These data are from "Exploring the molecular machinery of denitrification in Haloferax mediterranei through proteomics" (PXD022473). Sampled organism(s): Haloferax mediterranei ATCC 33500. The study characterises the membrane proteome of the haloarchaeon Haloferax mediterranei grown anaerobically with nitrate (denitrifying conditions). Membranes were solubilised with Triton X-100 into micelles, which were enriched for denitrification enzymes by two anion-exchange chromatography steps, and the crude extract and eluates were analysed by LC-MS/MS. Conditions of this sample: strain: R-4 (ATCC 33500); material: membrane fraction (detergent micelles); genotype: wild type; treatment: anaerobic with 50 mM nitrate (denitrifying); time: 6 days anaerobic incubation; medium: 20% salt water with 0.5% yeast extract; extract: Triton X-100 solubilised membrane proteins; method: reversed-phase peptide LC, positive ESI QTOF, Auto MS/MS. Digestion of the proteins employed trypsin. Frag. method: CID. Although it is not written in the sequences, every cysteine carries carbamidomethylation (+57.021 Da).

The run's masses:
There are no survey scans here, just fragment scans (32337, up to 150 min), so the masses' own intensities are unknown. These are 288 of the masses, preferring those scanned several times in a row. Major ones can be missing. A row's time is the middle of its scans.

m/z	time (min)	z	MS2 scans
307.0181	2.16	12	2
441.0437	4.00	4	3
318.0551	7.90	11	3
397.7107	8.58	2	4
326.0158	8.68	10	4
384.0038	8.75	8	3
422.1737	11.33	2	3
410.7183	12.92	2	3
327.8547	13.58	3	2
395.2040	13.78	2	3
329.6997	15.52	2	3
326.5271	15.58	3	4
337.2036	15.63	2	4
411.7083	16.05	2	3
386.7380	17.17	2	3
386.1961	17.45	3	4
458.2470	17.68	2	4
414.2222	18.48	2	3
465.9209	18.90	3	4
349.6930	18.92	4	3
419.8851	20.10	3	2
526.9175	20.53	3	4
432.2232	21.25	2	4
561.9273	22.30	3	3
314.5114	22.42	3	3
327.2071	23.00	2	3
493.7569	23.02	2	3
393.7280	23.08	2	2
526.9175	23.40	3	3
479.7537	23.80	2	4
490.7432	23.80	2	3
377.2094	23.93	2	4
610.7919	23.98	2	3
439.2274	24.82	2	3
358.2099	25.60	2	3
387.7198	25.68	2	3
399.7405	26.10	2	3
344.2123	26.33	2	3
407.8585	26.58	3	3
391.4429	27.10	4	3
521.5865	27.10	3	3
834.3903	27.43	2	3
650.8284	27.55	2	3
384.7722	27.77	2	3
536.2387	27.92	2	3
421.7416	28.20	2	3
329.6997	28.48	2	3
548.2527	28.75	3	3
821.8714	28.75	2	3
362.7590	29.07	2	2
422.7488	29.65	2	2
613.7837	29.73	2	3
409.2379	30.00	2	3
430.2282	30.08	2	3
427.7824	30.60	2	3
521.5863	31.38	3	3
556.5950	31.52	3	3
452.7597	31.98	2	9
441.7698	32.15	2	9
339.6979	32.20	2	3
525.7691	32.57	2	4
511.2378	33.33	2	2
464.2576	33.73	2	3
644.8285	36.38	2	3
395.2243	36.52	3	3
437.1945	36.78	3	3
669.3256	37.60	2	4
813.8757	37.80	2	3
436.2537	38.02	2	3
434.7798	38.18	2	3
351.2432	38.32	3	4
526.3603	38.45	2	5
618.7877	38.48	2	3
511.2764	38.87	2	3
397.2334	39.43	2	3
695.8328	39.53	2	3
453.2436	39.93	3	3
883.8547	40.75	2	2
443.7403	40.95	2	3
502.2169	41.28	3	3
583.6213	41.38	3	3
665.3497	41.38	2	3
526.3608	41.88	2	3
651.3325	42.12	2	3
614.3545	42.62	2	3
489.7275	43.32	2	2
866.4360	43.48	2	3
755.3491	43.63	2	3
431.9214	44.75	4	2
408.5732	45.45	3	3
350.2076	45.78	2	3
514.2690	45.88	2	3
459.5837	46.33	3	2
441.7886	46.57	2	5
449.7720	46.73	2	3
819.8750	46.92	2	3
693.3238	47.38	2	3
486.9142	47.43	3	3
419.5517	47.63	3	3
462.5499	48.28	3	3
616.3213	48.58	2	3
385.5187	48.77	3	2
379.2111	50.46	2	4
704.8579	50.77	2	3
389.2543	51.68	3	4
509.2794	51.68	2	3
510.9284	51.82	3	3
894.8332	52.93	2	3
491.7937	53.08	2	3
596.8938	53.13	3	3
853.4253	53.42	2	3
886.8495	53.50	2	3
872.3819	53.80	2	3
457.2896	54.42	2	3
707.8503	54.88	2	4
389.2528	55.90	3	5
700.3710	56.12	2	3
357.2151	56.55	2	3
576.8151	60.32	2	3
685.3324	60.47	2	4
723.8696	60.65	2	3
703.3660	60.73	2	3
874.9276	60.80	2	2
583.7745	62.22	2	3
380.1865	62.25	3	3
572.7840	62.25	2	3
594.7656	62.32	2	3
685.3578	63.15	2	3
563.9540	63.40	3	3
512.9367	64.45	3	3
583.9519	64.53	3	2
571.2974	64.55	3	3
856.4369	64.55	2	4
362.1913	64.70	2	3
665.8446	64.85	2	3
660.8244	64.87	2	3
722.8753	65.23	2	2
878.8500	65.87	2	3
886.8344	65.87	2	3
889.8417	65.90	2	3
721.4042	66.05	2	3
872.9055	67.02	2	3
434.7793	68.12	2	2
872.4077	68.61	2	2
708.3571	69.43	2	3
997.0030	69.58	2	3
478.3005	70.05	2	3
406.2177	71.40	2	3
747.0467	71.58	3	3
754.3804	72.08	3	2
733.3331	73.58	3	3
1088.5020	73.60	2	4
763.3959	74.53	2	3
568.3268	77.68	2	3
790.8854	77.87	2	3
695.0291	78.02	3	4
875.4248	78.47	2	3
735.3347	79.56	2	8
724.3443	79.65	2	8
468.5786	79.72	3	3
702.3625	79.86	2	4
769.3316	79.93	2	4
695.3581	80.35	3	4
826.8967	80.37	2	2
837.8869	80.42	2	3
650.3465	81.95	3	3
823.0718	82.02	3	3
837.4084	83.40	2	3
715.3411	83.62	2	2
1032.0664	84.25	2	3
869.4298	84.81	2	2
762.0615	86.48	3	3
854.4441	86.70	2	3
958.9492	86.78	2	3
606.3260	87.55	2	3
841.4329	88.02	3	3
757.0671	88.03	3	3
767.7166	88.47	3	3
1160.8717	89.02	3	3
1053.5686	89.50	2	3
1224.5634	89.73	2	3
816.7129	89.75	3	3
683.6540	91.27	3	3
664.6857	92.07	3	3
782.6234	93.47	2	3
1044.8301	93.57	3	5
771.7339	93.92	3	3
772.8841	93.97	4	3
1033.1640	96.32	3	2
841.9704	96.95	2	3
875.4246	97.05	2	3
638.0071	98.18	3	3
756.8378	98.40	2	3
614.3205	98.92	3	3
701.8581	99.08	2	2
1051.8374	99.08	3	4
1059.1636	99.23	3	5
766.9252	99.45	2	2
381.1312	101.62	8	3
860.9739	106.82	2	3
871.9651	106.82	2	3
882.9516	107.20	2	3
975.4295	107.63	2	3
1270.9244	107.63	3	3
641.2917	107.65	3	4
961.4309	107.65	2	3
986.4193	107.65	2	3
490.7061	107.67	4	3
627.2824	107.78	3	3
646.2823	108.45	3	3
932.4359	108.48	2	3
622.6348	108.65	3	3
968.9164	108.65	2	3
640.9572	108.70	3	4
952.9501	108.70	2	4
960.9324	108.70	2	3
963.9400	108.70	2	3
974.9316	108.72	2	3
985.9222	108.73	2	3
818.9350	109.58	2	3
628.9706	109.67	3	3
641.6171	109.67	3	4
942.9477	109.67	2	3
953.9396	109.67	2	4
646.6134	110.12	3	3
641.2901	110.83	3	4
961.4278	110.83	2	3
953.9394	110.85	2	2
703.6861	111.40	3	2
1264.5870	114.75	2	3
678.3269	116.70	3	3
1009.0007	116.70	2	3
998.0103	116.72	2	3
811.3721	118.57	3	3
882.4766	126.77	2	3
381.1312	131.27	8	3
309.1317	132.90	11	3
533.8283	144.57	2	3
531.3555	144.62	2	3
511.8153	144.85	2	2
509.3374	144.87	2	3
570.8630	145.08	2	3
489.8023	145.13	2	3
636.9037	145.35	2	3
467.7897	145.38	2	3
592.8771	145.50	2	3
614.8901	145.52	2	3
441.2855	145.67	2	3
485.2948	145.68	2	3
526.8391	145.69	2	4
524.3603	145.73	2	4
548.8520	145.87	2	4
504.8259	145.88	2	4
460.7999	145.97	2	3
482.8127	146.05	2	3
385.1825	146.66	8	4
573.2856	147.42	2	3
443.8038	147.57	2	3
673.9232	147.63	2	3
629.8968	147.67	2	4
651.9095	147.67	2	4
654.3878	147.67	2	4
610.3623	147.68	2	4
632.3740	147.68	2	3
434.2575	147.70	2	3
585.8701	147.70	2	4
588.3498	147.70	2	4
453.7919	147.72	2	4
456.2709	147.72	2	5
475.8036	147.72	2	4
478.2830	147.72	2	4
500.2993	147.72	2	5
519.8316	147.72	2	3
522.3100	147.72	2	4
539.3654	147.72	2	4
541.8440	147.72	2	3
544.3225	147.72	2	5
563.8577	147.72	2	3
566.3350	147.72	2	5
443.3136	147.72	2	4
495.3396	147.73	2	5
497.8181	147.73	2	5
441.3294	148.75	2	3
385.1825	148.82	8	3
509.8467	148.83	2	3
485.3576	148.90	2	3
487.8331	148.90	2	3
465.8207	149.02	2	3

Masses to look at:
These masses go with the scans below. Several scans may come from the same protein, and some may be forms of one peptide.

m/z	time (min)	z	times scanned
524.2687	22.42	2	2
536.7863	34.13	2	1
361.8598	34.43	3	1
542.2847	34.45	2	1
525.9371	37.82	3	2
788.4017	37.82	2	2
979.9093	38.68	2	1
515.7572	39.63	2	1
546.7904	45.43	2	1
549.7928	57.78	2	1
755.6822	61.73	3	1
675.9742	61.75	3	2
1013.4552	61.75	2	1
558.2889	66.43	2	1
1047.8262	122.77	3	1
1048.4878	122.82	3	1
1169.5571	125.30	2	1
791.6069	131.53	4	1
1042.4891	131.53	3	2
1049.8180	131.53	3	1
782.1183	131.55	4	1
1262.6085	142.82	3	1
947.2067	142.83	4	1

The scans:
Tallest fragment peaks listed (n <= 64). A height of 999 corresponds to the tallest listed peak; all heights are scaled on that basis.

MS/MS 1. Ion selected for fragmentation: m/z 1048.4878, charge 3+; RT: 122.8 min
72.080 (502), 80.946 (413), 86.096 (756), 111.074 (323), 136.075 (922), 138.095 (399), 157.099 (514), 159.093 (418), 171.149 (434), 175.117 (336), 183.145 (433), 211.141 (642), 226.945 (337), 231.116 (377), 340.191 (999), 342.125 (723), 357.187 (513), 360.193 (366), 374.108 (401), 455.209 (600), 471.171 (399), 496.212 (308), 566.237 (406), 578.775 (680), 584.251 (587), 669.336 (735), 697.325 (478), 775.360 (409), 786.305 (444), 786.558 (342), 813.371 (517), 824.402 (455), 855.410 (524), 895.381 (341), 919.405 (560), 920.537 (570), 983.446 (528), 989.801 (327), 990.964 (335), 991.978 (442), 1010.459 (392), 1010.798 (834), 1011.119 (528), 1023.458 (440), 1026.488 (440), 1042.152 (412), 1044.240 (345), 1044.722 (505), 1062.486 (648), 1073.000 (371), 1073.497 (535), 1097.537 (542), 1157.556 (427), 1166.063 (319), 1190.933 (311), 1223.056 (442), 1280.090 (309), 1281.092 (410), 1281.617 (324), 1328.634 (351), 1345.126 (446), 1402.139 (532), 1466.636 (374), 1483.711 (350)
Explained peaks: 175.117: y1+, 360.193: y3+, 919.405: y7+, 895.381: y14++, 1223.056: y21++, 211.141: b2+, 340.191: b3+, 455.209: b4+, 584.251: b5+, 697.325: b6+, 1097.537: b10+, 1062.486: b19++, 855.410: y7-CH4SO+, 566.237: b5-H2O+, 183.145: a2+, 669.336: a6+, 1026.488: precursor-CH4SO+++, 1042.152: precursor-NH3+++, 342.125: int(PED), 471.171: int(PEDE), 72.080: imm(V), 86.096: imm(L/I), 159.093: imm(W)
First choice: LPEDEIDSVVGVVENFEDHVPEWM[Oxidation]ANR with an M+2 precursor
Probability correct: 50%
Runners-up: LPEDEIDSVVGVVEN[Deamidated]FEDHVPEWM[Oxidation]ANR with an M+1 precursor 35%
Deamidation and a 13C precursor both add about 1 Da.
Protein: Small ribosomal subunit protein uS13 (rps13P, I3R8A9)

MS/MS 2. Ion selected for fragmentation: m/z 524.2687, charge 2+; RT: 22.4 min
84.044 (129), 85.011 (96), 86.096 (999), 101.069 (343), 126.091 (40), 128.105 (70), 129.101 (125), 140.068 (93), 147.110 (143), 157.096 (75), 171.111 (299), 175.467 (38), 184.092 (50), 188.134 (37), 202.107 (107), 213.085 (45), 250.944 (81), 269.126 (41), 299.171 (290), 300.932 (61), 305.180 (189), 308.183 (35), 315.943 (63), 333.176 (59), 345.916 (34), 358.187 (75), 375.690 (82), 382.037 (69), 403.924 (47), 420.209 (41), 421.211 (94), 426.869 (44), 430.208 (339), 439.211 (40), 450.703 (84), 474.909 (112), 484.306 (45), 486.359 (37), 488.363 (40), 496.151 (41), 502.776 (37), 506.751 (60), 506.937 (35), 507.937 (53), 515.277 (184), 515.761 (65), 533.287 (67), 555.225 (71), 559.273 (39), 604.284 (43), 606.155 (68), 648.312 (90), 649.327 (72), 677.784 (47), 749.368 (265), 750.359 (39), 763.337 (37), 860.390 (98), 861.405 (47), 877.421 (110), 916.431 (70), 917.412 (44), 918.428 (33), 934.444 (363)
Explained peaks: 147.110: y1+, 305.180: y3+, 420.209: y4+, 533.287: y5+, 648.312: y6+, 749.368: y7+, 877.421: y8+, 439.211: y8++, 934.444: y9+, 171.111: b2+, 299.171: b3+, 129.101: y1-H2O+, 515.277: y5-H2O+, 860.390: y8-NH3+, 430.208: y8-H2O++, 916.431: y9-H2O+, 917.412: y9-NH3+, 515.761: precursor-NH3++, 84.044: imm(Q-NH3), 86.096: imm(L/I), 101.069: imm(Q)
First choice: IGQTDLDGTK
Probability correct: 99%
Protein: Small ribosomal subunit protein uS13 (rps13P, I3R8A9)

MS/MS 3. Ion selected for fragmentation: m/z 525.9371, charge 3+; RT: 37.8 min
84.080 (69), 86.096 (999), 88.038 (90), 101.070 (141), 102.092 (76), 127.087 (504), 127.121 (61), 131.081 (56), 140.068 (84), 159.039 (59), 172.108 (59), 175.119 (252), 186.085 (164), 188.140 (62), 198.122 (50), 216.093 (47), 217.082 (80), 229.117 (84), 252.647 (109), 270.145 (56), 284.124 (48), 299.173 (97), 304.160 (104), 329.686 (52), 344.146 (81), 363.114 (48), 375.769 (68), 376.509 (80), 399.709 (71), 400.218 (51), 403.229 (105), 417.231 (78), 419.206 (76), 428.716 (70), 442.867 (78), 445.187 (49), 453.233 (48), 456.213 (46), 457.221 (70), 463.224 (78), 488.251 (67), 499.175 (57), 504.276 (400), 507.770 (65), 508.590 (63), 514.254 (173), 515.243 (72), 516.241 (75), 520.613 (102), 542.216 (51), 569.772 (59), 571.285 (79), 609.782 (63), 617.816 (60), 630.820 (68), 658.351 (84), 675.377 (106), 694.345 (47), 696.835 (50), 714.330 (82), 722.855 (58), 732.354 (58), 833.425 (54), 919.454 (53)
Explained peaks: 175.119: y1+, 304.160: y2+, 403.229: y3+, 504.276: y4+, 252.647: y4++, 675.377: y5+, 417.231: y7++, 299.173: b3+, 400.218: b4+, 515.243: b5+, 658.351: y5-NH3+, 694.345: y12-H2O++, 722.855: y13-H2O++, 344.146: int(DLD), 86.096: imm(L/I), 88.038: imm(D), 101.070: imm(Q)
First choice: IGQTDLDGTK[Carbamyl]TVER
Probability correct: 90%
Protein: Small ribosomal subunit protein uS13 (rps13P, I3R8A9)

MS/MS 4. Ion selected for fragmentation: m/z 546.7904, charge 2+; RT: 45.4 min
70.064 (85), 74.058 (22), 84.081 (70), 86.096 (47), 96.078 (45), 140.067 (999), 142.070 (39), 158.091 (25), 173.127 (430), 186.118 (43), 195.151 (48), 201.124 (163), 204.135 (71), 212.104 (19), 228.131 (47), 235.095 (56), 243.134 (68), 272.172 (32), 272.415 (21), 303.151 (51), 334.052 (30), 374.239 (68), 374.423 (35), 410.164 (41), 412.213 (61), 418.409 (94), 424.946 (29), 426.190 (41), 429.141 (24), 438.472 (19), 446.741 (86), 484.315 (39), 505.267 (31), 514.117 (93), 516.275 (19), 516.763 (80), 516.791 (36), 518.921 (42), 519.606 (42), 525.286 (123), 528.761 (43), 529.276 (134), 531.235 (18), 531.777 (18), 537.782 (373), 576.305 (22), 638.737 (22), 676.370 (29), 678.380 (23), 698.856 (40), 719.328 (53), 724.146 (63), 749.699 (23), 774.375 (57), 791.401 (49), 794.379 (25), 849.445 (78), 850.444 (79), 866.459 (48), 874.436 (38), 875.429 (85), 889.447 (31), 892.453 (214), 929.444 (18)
Explained peaks: 204.135: y2+, 374.239: y4+, 676.370: y6+, 791.401: y7+, 892.453: y8+, 201.124: b2+, 719.328: b6+, 889.447: b8+, 774.375: y7-NH3+, 874.436: y8-H2O+, 875.429: y8-NH3+, 929.444: b9-NH3+, 173.127: a2+, 537.782: precursor-H2O++, 84.081: imm(K-NH3), 86.096: imm(L/I)
First choice: SLTDMK[Carbamyl]GIGK
Probability correct: 90%
Protein: Small ribosomal subunit protein uS13 (rps13P, I3R8A9)

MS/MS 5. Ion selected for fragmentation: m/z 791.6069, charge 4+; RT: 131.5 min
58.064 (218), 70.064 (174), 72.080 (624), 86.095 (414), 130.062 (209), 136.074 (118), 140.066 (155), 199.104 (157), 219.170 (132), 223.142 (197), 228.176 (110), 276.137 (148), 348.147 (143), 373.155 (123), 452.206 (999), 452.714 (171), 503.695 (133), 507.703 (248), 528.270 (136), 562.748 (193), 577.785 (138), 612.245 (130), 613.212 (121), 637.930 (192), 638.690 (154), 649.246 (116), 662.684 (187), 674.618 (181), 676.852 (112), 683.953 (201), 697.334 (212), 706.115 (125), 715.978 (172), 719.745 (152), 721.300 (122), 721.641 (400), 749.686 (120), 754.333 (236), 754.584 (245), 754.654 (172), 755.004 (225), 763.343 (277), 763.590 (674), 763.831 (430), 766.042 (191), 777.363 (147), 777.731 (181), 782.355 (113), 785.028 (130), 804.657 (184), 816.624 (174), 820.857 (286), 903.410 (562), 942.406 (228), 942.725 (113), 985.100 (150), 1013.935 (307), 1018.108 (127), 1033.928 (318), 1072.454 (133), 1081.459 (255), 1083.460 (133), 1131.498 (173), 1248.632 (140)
Explained peaks: 903.410: y7+, 452.206: y7++, 1033.928: y17++, 1083.460: y18++, 697.334: b6+, 1081.459: b19++, 1072.454: b19-H2O++, 70.064: imm(P), 72.080: imm(V), 86.095: imm(L/I)
First choice: LPEDEIDSVVGVVENFEDHVPEWMANR with a calcium ion in place of two protons (+37.947 Da) (unlocalised)
Probability correct: 40%
Protein: Small ribosomal subunit protein uS13 (rps13P, I3R8A9), if the peptide is right

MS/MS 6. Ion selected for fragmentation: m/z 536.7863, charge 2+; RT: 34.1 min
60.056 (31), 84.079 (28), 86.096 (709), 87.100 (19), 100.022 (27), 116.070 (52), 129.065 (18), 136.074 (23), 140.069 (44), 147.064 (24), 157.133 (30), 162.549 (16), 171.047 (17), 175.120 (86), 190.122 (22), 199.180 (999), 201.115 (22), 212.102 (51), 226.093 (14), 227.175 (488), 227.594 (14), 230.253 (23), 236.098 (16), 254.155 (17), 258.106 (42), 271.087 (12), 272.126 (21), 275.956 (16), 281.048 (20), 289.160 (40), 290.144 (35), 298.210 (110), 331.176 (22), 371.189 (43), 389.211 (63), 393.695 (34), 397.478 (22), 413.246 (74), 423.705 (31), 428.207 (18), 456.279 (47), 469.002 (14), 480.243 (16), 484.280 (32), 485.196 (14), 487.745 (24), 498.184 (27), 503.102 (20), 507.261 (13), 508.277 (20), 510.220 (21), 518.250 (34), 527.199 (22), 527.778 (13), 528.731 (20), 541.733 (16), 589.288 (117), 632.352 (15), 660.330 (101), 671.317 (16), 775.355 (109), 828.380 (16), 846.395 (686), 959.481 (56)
Explained peaks: 175.120: y1+, 290.144: y2+, 389.211: y3+, 518.250: y4+, 589.288: y5+, 660.330: y6+, 775.355: y7+, 846.395: y8+, 423.705: y8++, 959.481: y9+, 480.243: y9++, 227.175: b2+, 298.210: b3+, 413.246: b4+, 484.280: b5+, 828.380: y8-H2O+, 199.180: a2+, 456.279: a5+, 527.778: precursor-H2O++, 258.106: int(ADA), 272.126: int(AAE), 371.189: int(IADA), 86.096: imm(L/I), 87.100: imm(L/I) isotope
First choice: IIADAAEVDR
Probability correct: 99%
Protein: Small ribosomal subunit protein uS13 (rps13P, I3R8A9)

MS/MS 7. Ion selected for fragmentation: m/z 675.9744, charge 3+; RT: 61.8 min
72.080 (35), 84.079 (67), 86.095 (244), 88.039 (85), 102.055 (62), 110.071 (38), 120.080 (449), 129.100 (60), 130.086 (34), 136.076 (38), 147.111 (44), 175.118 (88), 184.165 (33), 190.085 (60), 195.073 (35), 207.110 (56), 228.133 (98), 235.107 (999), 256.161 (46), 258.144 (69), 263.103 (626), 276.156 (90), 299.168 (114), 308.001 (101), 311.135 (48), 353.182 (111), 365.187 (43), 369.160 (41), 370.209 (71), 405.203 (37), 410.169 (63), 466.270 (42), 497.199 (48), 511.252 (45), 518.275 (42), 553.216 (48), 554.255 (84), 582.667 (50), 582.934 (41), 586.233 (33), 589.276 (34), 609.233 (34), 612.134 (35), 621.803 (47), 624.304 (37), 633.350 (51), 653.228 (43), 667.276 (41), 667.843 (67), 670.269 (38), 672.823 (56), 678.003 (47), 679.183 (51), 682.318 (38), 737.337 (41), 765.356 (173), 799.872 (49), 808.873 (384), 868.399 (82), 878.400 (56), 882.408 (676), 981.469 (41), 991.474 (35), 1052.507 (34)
Explained peaks: 147.111: y1+, 276.156: y2+, 405.203: y3+, 518.275: y4+, 878.400: y8+, 621.803: y11++, 765.356: y14++, 808.873: y15++, 882.408: y16++, 263.103: b2+, 410.169: b3+, 497.199: b4+, 130.086: y1-NH3+, 258.144: y2-H2O+, 799.872: y15-H2O++, 88.039: a1+, 235.107: a2+, 84.079: imm(K-NH3), 86.095: imm(L/I), 102.055: imm(E), 110.071: imm(H), 120.080: imm(F)
First choice: DFFSGETNHITGSDLEEK
Probability correct: 99%
Protein: Small ribosomal subunit protein uS13 (rps13P, I3R8A9)
Likely interfering peptide: LNAALWQYSER (2+), giving 175.118: y1+, 228.133: b2+, 370.209: b4+, 554.255: y4+, 682.318: y5+, 868.399: y6+, 1052.507: y8+

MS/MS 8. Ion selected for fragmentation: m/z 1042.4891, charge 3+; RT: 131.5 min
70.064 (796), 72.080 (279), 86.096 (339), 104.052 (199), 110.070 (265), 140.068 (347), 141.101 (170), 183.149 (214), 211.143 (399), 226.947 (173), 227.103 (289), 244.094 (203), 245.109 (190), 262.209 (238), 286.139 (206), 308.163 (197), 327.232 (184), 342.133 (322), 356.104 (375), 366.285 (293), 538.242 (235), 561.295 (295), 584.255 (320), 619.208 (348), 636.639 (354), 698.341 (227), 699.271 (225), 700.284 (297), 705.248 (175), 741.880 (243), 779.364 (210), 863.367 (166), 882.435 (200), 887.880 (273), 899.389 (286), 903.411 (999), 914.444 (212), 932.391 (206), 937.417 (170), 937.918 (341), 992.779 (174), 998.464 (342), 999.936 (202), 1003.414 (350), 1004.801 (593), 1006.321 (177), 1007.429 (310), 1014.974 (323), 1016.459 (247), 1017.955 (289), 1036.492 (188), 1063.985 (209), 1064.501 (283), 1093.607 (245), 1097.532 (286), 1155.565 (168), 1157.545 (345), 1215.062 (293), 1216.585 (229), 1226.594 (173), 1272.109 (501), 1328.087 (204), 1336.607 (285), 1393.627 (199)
Explained peaks: 903.411: y7+, 1014.974: y17++, 1064.501: y18++, 1157.545: y20++, 1215.062: y21++, 1393.627: y24++, 211.143: b2+, 584.255: b5+, 899.389: b8+, 998.464: b9+, 1097.532: b10+, 183.149: a2+, 1036.492: precursor-H2O+++, 70.064: imm(P), 72.080: imm(V), 86.096: imm(L/I), 104.052: imm(M), 110.070: imm(H)
First choice: LPEDEIDSVVGVVENFEDHVPEWMANR
Probability correct: 90%
Protein: Small ribosomal subunit protein uS13 (rps13P, I3R8A9)

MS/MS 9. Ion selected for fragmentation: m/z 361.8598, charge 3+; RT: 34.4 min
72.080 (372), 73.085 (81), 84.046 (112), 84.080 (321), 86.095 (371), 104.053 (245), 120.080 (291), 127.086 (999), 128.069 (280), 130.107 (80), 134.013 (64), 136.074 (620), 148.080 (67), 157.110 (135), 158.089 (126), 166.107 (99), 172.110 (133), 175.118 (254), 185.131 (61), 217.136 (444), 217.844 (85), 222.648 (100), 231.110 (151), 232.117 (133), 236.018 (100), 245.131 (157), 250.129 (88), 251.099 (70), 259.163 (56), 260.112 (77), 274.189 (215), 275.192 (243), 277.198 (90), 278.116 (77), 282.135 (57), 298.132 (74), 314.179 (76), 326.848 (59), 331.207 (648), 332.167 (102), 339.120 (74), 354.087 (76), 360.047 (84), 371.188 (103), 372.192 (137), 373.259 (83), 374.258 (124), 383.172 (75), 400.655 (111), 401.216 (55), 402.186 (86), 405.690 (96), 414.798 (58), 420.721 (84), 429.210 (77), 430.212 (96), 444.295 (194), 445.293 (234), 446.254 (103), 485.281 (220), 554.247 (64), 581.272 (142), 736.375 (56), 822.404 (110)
Explained peaks: 175.118: y1+, 274.189: y2+, 331.207: y3+, 166.107: y3++, 245.131: b2+, 332.167: b3+, 405.690: b7++, 314.179: y3-NH3+, 485.281: y4-NH3+, 822.404: y7-NH3+, 217.136: a2+, 72.080: imm(V), 86.095: imm(L/I), 104.053: imm(M), 136.074: imm(Y)
First choice: MISSYK[Carbamyl]GVR
Probability correct: 90%
Protein: Small ribosomal subunit protein uS13 (rps13P, I3R8A9)

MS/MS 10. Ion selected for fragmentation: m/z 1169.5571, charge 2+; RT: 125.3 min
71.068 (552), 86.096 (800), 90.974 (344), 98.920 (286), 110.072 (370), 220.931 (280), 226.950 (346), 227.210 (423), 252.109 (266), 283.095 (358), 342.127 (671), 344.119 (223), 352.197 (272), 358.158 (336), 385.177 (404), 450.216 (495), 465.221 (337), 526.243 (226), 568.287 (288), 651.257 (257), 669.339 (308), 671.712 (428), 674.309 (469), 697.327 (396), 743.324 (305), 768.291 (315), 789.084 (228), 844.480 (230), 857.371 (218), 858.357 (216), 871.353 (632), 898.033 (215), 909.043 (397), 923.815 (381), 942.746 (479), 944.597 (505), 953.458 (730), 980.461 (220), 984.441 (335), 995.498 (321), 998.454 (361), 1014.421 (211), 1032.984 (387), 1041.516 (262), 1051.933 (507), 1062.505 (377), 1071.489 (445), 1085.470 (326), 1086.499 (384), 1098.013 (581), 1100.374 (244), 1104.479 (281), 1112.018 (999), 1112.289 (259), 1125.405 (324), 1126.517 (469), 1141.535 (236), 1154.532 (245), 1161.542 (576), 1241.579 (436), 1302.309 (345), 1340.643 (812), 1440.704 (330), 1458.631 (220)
Explained peaks: 352.197: y3+, 743.324: y6+, 857.371: y7+, 1085.470: y9+, 1241.579: y11+, 1340.643: y12+, 697.327: b6+, 998.454: b9+, 1154.532: b11+, 1062.505: b19++, 1112.018: b20++, 1104.479: y20-NH3++, 980.461: b9-H2O+, 669.339: a6+, 342.127: int(PED), 358.158: int(DEI), 86.096: imm(L/I), 110.072: imm(H)
First choice: LPEDEIDSVVGVVENFEDHVP
Probability correct: 90%
Protein: Small ribosomal subunit protein uS13 (rps13P, I3R8A9)

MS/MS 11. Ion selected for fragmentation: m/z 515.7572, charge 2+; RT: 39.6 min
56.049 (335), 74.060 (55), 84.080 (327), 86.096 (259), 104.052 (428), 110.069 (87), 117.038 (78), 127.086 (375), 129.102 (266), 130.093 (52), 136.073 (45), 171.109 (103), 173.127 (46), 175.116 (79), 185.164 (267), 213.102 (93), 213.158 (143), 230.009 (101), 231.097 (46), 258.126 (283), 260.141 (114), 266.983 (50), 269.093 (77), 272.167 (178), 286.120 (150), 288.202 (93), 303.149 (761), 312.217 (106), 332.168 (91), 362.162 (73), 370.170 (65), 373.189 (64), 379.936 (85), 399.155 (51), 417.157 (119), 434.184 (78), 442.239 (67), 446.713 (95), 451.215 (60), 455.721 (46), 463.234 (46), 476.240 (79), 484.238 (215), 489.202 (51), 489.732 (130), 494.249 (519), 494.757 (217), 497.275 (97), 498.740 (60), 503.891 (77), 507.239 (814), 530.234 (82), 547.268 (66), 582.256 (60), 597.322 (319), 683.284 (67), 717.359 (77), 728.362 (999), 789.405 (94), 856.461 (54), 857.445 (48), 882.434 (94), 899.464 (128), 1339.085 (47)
Explained peaks: 484.238: y4+, 597.322: y5+, 728.362: y6+, 899.464: y7+, 303.149: b2+, 434.184: b3+, 547.268: b4+, 129.102: y1-H2O+, 882.434: y7-NH3+, 286.120: b2-NH3+, 417.157: b3-NH3+, 507.239: precursor-NH3++, 451.215: int(ISSY), 84.080: imm(K-NH3), 86.096: imm(L/I), 104.052: imm(M), 136.073: imm(Y)
First choice: MK[Carbamyl]MISSYK
Probability correct: 90%
Protein: Small ribosomal subunit protein uS13 (rps13P, I3R8A9)

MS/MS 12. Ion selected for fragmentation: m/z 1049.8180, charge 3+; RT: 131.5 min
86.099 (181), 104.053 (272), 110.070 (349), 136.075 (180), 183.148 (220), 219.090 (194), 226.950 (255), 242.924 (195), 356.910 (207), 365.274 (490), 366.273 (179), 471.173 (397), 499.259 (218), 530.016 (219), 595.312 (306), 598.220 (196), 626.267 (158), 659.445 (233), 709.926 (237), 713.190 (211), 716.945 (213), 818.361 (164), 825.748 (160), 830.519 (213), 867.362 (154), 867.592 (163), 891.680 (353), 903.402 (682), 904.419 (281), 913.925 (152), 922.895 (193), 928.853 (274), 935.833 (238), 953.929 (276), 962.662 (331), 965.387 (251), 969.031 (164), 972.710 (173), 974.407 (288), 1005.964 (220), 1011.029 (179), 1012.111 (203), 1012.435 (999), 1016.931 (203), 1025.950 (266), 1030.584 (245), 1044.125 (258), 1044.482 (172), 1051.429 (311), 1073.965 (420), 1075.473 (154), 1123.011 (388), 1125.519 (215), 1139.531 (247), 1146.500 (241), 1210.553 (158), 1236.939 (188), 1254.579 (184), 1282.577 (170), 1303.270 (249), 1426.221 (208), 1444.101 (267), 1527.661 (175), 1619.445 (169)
Explained peaks: 903.402: y7+, 1139.531: y9+, 1254.579: y10+, 1025.950: y17++, 1075.473: y18++, 1282.577: y22++, 1012.111: y26+++, 1123.011: b20++, 1016.931: y17-H2O++, 183.148: a2+, 1044.125: precursor-NH3+++, 86.099: imm(L/I), 104.053: imm(M), 110.070: imm(H)
First choice: LPEDEIDSVVGVVENFEDHVPEWMANR with a sodium ion in place of a proton (+21.982 Da) (unlocalised)
Probability correct: 40%
Protein: Small ribosomal subunit protein uS13 (rps13P, I3R8A9), if the peptide is right

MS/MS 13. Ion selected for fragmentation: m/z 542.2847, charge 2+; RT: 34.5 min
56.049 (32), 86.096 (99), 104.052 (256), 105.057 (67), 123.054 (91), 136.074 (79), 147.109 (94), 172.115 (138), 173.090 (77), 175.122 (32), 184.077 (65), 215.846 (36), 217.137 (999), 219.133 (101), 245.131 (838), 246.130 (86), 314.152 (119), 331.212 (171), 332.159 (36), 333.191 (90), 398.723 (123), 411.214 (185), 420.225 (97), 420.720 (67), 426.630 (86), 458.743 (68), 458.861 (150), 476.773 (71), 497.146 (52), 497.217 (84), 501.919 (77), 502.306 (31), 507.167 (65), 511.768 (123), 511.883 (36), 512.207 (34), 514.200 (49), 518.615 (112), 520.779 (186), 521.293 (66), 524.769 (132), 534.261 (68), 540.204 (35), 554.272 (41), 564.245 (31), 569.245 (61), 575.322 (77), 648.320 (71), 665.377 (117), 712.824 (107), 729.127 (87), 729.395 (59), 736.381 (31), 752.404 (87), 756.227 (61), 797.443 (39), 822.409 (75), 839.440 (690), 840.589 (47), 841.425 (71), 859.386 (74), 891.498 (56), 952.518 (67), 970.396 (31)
The same neutral mass as scan 9, in a different charge state and at about the same time. Shared peaks include scan 9's b2+, b3+, y1+ and y3+.
Explained peaks: 175.122: y1+, 331.212: y3+, 502.306: y4+, 665.377: y5+, 333.191: y5++, 752.404: y6+, 839.440: y7+, 420.225: y7++, 952.518: y8+, 476.773: y8++, 245.131: b2+, 332.159: b3+, 822.409: y7-NH3+, 411.214: y7-H2O++, 314.152: b3-H2O+, 564.245: b5-H2O+, 217.137: a2+, 86.096: imm(L/I), 104.052: imm(M), 136.074: imm(Y)
First choice: MISSYK[Carbamyl]GVR
Probability correct: 85%
Protein: Small ribosomal subunit protein uS13 (rps13P, I3R8A9)

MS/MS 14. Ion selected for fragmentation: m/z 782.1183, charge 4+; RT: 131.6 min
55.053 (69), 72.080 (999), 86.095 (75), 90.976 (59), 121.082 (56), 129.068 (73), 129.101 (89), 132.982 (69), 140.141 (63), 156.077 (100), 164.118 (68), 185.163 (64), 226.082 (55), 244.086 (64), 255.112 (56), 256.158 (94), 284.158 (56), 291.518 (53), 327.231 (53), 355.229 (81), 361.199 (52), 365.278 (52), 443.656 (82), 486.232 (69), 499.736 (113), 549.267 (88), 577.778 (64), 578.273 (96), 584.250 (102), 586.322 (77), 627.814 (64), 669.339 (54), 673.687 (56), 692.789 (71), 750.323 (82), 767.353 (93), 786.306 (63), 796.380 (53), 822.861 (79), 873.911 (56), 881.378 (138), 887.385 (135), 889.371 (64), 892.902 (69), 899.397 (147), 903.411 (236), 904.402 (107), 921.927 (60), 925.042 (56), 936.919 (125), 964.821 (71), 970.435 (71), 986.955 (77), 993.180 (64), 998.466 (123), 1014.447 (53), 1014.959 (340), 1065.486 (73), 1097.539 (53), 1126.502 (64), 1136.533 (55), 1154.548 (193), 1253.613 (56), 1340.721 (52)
Same neutral mass as scan 8, at another charge and at about the same time. Shared peaks include scan 8's b5+, b8+, b9+, b10+, y7+ and y17++.
Explained peaks: 903.411: y7+, 822.861: y13++, 887.385: y14++, 936.919: y15++, 1014.959: y17++, 584.250: b5+, 899.397: b8+, 998.466: b9+, 1097.539: b10+, 1154.548: b11+, 1253.613: b12+, 881.378: b8-H2O+, 1136.533: b11-H2O+, 72.080: imm(V), 86.095: imm(L/I)
First choice: LPEDEIDSVVGVVENFEDHVPEWMANR
Probability correct: 85%
Protein: Small ribosomal subunit protein uS13 (rps13P, I3R8A9)

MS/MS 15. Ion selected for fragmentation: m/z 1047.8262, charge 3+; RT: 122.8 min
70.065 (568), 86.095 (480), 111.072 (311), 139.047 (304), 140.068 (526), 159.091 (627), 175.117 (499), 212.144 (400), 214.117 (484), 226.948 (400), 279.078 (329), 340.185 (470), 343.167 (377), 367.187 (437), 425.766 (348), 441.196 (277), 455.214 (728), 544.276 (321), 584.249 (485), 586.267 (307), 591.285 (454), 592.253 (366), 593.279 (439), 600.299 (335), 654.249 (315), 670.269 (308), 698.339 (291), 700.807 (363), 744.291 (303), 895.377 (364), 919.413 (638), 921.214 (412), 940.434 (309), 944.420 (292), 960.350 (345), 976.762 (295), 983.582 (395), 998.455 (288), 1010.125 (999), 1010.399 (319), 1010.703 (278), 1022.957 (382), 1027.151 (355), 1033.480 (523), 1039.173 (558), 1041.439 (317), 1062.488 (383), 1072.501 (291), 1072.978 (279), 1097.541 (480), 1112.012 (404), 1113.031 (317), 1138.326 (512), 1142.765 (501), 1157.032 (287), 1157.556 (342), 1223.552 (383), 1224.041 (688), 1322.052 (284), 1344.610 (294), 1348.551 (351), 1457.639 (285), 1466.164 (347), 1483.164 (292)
Relative to scan 8, the neutral mass is about 16.01 Da heavier. Recurring here: scan 8's b5+, b9+ and b10+. Shifted by that mass, divided by the ion's charge: scan 8's y7+ to 919.413, y17++ to 1022.957, y18++ to 1072.501.
Explained peaks: 175.117: y1+, 919.413: y7+, 895.377: y14++, 1022.957: y17++, 1072.501: y18++, 1466.164: y25++, 1010.125: y26+++, 340.185: b3+, 455.214: b4+, 584.249: b5+, 998.455: b9+, 1097.541: b10+, 1062.488: b19++, 1112.012: b20++, 343.167: y3-NH3+, 1113.031: y19-H2O++, 1157.032: y20-NH3++, 1457.639: y25-NH3++, 70.065: imm(P), 86.095: imm(L/I), 159.091: imm(W)
First choice: LPEDEIDSVVGVVENFEDHVPEWM[Oxidation]ANR
Probability correct: 90%
Protein: Small ribosomal subunit protein uS13 (rps13P, I3R8A9)

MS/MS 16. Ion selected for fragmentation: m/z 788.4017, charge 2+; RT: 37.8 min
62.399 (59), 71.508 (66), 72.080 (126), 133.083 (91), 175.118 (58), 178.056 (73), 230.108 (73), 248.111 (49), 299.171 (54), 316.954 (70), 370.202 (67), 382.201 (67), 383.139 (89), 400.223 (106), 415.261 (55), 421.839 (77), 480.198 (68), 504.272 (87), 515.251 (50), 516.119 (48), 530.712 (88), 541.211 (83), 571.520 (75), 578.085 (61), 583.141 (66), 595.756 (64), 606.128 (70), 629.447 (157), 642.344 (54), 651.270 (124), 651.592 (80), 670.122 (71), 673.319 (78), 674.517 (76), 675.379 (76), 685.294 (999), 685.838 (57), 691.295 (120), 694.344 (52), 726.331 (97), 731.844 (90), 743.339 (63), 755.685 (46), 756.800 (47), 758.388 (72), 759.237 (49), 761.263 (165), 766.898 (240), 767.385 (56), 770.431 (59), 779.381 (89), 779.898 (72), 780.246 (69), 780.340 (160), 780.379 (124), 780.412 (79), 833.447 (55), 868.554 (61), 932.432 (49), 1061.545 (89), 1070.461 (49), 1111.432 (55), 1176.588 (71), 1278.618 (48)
The same neutral mass as scan 3, at another charge and at about the same time. Recurring here: scan 3's b3+, b4+, b5+, y1+, y4+ and y5+.
Explained peaks: 175.118: y1+, 504.272: y4+, 675.379: y5+, 833.447: y7+, 1061.545: y9+, 1176.588: y10+, 299.171: b3+, 400.223: b4+, 515.251: b5+, 694.344: y12-H2O++, 382.201: b4-H2O+, 726.331: b7-NH3+, 779.898: precursor-NH3++, 72.080: imm(V)
First choice: IGQTDLDGTK[Carbamyl]TVER
Probability correct: 90%
Protein: Small ribosomal subunit protein uS13 (rps13P, I3R8A9)

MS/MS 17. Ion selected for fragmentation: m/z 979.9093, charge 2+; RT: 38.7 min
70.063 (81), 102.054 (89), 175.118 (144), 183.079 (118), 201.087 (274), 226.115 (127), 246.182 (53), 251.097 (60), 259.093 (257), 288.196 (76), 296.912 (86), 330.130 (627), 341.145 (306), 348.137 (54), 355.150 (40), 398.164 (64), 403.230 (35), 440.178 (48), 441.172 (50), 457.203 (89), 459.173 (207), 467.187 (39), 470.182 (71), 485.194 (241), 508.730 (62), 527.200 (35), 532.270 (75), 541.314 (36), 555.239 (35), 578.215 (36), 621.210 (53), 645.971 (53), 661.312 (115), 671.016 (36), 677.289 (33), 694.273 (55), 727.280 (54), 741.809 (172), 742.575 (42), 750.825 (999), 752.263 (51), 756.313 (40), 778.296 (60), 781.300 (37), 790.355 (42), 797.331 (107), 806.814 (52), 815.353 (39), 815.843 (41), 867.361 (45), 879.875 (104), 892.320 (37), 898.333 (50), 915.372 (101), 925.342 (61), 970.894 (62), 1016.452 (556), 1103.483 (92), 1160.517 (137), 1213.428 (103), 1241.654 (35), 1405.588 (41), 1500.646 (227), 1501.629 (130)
Explained peaks: 175.118: y1+, 403.230: y3+, 532.270: y4+, 661.312: y5+, 790.355: y6+, 1016.452: y8+, 508.730: y8++, 1103.483: y9+, 1160.517: y10+, 1500.646: y13+, 750.825: y13++, 815.353: y14++, 879.875: y15++, 915.372: y16++, 201.087: b2+, 330.130: b3+, 459.173: b4+, 741.809: y13-H2O++, 183.079: b2-H2O+, 781.300: b7-H2O+, 925.342: b9-H2O+, 102.054: a1+, 970.894: precursor-H2O++, 259.093: int(EE), 341.145: int(PQD), 398.164: int(PQDG), 70.063: imm(P)
First choice: [Acetyl]-SAEEPQDGSPEEEEDLR
Probability correct: 99%
Protein: Small ribosomal subunit protein uS13 (rps13P, I3R8A9)

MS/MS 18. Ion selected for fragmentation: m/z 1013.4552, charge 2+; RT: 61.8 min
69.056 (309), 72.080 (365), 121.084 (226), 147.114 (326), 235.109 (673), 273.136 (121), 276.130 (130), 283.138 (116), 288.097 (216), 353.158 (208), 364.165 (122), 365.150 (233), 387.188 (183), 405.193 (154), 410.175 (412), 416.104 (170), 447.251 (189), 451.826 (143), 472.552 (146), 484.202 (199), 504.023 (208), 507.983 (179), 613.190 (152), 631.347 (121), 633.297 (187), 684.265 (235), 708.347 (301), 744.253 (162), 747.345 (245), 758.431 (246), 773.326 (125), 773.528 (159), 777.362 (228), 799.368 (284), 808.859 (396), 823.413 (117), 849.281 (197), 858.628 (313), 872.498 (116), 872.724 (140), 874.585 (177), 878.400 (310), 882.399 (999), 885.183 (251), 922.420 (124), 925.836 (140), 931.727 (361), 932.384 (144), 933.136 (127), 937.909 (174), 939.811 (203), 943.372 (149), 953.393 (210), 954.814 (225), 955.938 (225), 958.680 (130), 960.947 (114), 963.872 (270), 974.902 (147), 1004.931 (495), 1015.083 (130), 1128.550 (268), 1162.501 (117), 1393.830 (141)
Same neutral mass as scan 7, at another charge and at about the same time. Recurring here: scan 7's b3+, y1+, y3+, y8+, y15++ and y16++.
Explained peaks: 147.114: y1+, 405.193: y3+, 633.297: y5+, 777.362: y7+, 878.400: y8+, 1128.550: y10+, 808.859: y15++, 882.399: y16++, 955.938: y17++, 410.175: b3+, 387.188: y3-H2O+, 235.109: a2+, 1004.931: precursor-NH3++
First choice: DFFSGETNHITGSDLEEK
Probability correct: 99%
Protein: Small ribosomal subunit protein uS13 (rps13P, I3R8A9)

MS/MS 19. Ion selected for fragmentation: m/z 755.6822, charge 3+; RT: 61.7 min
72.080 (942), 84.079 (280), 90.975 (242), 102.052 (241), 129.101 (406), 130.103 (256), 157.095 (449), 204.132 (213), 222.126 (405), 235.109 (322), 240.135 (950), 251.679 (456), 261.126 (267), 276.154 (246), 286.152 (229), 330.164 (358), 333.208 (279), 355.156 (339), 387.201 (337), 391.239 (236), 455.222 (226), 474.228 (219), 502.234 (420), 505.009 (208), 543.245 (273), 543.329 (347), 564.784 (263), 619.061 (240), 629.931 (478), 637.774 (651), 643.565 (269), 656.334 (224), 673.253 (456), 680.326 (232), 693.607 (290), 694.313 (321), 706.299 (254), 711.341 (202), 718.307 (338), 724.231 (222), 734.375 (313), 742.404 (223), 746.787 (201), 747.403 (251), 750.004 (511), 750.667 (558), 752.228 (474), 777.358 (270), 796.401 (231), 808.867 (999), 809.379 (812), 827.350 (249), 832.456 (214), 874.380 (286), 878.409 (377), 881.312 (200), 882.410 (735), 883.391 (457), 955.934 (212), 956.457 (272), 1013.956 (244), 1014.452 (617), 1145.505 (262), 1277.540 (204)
Against scan 7, this peptide measures about 239.12 Da heavier. Shared peaks include that scan's y2+, y8+, y15++ and y16++. Moved by the same mass: that scan's b2+ to 502.234 (b4+ here).
Explained peaks: 276.154: y2+, 777.358: y7+, 878.409: y8+, 564.784: y10++, 808.867: y15++, 882.410: y16++, 955.934: y17++, 240.135: b2+, 355.156: b3+, 502.234: b4+, 637.774: b11++, 694.313: b12++, 874.380: b16++, 129.101: y1-H2O+, 222.126: b2-H2O+, 718.307: b6-H2O+, 750.004: precursor-NH3+++
First choice: [Gln->pyro-Glu]-QKDFFSGETNHITGSDLEEK
Probability correct: 99%
Protein: Small ribosomal subunit protein uS13 (rps13P, I3R8A9)

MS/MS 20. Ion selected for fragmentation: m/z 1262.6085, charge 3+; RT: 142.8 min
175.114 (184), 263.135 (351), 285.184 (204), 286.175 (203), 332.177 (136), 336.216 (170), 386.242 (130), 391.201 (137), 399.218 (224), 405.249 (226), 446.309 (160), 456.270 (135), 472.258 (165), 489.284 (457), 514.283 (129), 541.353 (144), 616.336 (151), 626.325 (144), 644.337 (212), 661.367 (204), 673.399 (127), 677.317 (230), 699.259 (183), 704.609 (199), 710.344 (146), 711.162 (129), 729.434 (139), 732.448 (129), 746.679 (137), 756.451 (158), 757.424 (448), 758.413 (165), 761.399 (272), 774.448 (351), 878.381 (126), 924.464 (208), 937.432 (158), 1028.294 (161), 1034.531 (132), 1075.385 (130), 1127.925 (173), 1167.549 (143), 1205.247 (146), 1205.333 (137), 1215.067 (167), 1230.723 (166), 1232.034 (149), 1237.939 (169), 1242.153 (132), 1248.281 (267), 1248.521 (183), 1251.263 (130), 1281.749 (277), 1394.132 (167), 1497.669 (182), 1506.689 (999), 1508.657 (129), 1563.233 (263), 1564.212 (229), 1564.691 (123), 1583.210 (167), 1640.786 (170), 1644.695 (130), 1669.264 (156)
Explained peaks: 677.317: y5+, 1644.695: y13+, 1215.067: y21++, 1506.689: y26++, 1563.233: y27++, 1167.549: y30+++, 1205.247: y31+++, 286.175: b3+, 661.367: b6+, 774.448: b7+, 878.381: y14-H2O++, 1497.669: y26-H2O++, 472.258: b5-H2O+, 644.337: b6-NH3+, 756.451: b7-H2O+, 757.424: b7-NH3+, 489.284: int(LFGK[Carbamyl])
First choice: TALFGK[Carbamyl]LPEDEIDSVVGVVENFEDHVPEWMANR
Probability correct: 35%
Protein: Small ribosomal subunit protein uS13 (rps13P, I3R8A9), if the peptide is right

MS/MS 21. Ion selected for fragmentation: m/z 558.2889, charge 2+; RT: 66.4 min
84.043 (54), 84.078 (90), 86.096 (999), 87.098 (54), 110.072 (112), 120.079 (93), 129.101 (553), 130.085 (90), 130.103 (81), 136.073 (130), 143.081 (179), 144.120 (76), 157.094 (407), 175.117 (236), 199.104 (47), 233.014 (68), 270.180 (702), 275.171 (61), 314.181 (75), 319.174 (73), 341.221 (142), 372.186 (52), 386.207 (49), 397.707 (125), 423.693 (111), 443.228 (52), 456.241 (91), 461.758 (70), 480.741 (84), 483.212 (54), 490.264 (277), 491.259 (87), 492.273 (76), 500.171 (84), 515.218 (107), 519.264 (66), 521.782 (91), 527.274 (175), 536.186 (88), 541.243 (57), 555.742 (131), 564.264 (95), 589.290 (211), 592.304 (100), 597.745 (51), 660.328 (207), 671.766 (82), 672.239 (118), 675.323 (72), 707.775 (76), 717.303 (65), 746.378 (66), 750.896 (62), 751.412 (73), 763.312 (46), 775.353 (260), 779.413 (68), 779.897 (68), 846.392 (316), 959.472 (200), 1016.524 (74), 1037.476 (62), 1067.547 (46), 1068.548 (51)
Relative to scan 6, the neutral mass is about 43.01 Da heavier. The peaks in common include that scan's y1+, y5+, y6+, y7+, y8+ and y9+. Moved by the same mass: that scan's b2+ to 270.180, b3+ to 341.221, b4+ to 456.241, b5+ to 527.274.
Explained peaks: 175.117: y1+, 589.290: y5+, 660.328: y6+, 775.353: y7+, 846.392: y8+, 423.693: y8++, 959.472: y9+, 157.094: b1+, 270.180: b2+, 341.221: b3+, 456.241: b4+, 527.274: b5+, 372.186: y3-NH3+, 129.101: a1+, 143.081: int(AA), 84.043: imm(E-H2O), 86.096: imm(L/I), 87.098: imm(L/I) isotope
First choice: [Carbamyl]-IIADAAEVDR
Probability correct: 90%
Protein: Small ribosomal subunit protein uS13 (rps13P, I3R8A9)

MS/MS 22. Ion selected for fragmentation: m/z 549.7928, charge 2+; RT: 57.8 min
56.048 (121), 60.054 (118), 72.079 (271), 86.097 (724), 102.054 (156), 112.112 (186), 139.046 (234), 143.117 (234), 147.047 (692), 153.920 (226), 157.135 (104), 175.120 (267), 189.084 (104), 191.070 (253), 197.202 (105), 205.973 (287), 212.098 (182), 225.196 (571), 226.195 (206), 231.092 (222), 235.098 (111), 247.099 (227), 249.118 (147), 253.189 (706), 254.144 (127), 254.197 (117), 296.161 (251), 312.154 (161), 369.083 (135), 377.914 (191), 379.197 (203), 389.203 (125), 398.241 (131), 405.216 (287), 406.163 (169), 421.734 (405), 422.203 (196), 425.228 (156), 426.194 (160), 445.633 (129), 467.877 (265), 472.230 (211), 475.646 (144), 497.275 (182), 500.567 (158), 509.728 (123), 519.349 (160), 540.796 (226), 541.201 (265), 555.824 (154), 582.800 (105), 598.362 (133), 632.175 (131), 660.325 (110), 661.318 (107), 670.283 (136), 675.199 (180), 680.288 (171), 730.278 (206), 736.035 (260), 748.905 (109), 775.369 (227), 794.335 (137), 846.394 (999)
Explained peaks: 175.120: y1+, 660.325: y6+, 775.369: y7+, 846.394: y8+, 253.189: b2+, 112.112: a1+, 225.196: a2+, 540.796: precursor-H2O++, 72.079: imm(V), 86.097: imm(L/I), 102.054: imm(E)
First choice: [Delta:H(2)C(2)]-IIADAAEVDR
Probability correct: 30%
Protein: Small ribosomal subunit protein uS13 (rps13P, I3R8A9), if the peptide is right

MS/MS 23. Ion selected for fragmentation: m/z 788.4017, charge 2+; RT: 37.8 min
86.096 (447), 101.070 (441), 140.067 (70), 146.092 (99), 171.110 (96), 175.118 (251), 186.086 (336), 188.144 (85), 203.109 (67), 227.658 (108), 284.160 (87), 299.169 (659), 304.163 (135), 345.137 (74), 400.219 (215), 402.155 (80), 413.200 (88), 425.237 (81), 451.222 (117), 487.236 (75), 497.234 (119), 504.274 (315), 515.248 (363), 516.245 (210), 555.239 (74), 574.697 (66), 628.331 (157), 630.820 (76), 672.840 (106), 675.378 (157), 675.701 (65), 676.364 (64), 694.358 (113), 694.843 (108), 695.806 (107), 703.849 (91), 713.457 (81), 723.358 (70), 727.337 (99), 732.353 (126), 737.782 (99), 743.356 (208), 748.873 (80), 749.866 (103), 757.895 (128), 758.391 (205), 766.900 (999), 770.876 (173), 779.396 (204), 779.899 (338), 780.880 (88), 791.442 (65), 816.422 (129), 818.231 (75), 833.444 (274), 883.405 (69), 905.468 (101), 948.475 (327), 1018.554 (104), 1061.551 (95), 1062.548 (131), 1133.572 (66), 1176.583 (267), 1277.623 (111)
The same precursor as scan 16 and at about the same time. The peaks in common include scan 16's b4+, b5+, y1+, y4+, y5+, y7+, y9+ and y10+.
Explained peaks: 175.118: y1+, 304.163: y2+, 504.274: y4+, 675.378: y5+, 833.444: y7+, 948.475: y8+, 1061.551: y9+, 1176.583: y10+, 1277.623: y11+, 171.110: b2+, 299.169: b3+, 400.219: b4+, 515.248: b5+, 628.331: b6+, 743.356: b7+, 816.422: y7-NH3+, 694.843: y12-NH3++, 723.358: y13-NH3++, 497.234: b5-H2O+, 883.405: b9-H2O+, 779.396: precursor-H2O++, 779.899: precursor-NH3++, 186.086: int(GQ), 345.137: int(QTD), 86.096: imm(L/I), 101.070: imm(Q)
First choice: IGQTDLDGTK[Carbamyl]TVER
Probability correct: 90%
Protein: Small ribosomal subunit protein uS13 (rps13P, I3R8A9)

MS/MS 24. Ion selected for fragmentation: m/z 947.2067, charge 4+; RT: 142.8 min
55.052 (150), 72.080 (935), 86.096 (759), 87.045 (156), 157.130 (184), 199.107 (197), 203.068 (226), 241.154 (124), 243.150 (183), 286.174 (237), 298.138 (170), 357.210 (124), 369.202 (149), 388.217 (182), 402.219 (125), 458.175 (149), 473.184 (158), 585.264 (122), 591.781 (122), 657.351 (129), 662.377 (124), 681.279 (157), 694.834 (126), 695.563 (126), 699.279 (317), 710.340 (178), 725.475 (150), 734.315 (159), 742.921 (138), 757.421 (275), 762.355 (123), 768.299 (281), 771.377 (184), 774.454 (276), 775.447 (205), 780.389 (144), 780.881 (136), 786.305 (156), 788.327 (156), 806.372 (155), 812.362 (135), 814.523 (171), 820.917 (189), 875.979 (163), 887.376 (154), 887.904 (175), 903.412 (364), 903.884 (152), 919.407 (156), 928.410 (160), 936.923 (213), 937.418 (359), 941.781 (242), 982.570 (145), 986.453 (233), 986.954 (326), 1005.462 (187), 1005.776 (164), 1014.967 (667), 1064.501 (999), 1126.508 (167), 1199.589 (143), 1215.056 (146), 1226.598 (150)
Explained peaks: 806.372: y6+, 903.412: y7+, 887.376: y14++, 936.923: y15++, 986.453: y16++, 1014.967: y17++, 1064.501: y18++, 1215.056: y21++, 286.174: b3+, 774.454: b7+, 780.389: b14++, 928.410: y15-NH3++, 757.421: b7-NH3+, 1226.598: b11-H2O+, 771.377: b14-H2O++, 820.917: b15-H2O++, 203.068: int(DS), 72.080: imm(V), 86.096: imm(L/I), 937.418: y15++ isotope, 986.954: y16++ isotope
First choice: TALFGK[Carbamyl]LPEDEIDSVVGVVENFEDHVPEWMANR
Probability correct: 35%
Protein: Small ribosomal subunit protein uS13 (rps13P, I3R8A9), if the peptide is right

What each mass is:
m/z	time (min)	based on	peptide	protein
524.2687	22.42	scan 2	IGQTDLDGTK	rps13P
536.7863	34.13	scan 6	IIADAAEVDR	rps13P
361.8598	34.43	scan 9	MISSYK[Carbamyl]GVR	rps13P
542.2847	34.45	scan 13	MISSYK[Carbamyl]GVR	rps13P
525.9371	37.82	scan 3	IGQTDLDGTK[Carbamyl]TVER	rps13P
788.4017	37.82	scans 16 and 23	IGQTDLDGTK[Carbamyl]TVER	rps13P
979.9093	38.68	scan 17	[Acetyl]-SAEEPQDGSPEEEEDLR	rps13P
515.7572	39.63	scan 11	MK[Carbamyl]MISSYK	rps13P
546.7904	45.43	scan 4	SLTDMK[Carbamyl]GIGK	rps13P
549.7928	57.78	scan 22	[Delta:H(2)C(2)]-IIADAAEVDR (only a guess)	rps13P, if the peptide is right
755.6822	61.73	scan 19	[Gln->pyro-Glu]-QKDFFSGETNHITGSDLEEK	rps13P
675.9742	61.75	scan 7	DFFSGETNHITGSDLEEK	rps13P
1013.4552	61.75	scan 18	DFFSGETNHITGSDLEEK	rps13P
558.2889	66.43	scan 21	[Carbamyl]-IIADAAEVDR	rps13P
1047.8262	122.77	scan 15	LPEDEIDSVVGVVENFEDHVPEWM[Oxidation]ANR	rps13P
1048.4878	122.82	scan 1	LPEDEIDSVVGVVENFEDHVPEWM[Oxidation]ANR with an M+2 precursor (uncertain)	rps13P
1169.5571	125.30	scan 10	LPEDEIDSVVGVVENFEDHVP	rps13P
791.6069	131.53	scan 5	LPEDEIDSVVGVVENFEDHVPEWMANR with a calcium ion in place of two protons (+37.947 Da); the site is not settled (only a guess)	rps13P, if the peptide is right
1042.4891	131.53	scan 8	LPEDEIDSVVGVVENFEDHVPEWMANR	rps13P
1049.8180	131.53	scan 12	LPEDEIDSVVGVVENFEDHVPEWMANR with a sodium ion in place of a proton (+21.982 Da) (unlocalised) (only a guess)	rps13P, if the peptide is right
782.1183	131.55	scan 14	LPEDEIDSVVGVVENFEDHVPEWMANR	rps13P
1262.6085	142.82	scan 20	TALFGK[Carbamyl]LPEDEIDSVVGVVENFEDHVPEWMANR (only a guess)	rps13P, if the peptide is right
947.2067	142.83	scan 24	TALFGK[Carbamyl]LPEDEIDSVVGVVENFEDHVPEWMANR (only a guess)	rps13P, if the peptide is right

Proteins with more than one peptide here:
- Scans 1, 2, 3, 4, 6, 7, 8, 9, 10, 11, 13, 14, 15, 16, 17, 18, 19, 21 and 23: 11 peptides of Small ribosomal subunit protein uS13 (rps13P, I3R8A9). These scans cover residues 2-18, 23-46, 51-60, 67-113 and 121-131 of its 166 residues. Scans 5, 12, 20, 22 and 24 may belong here too.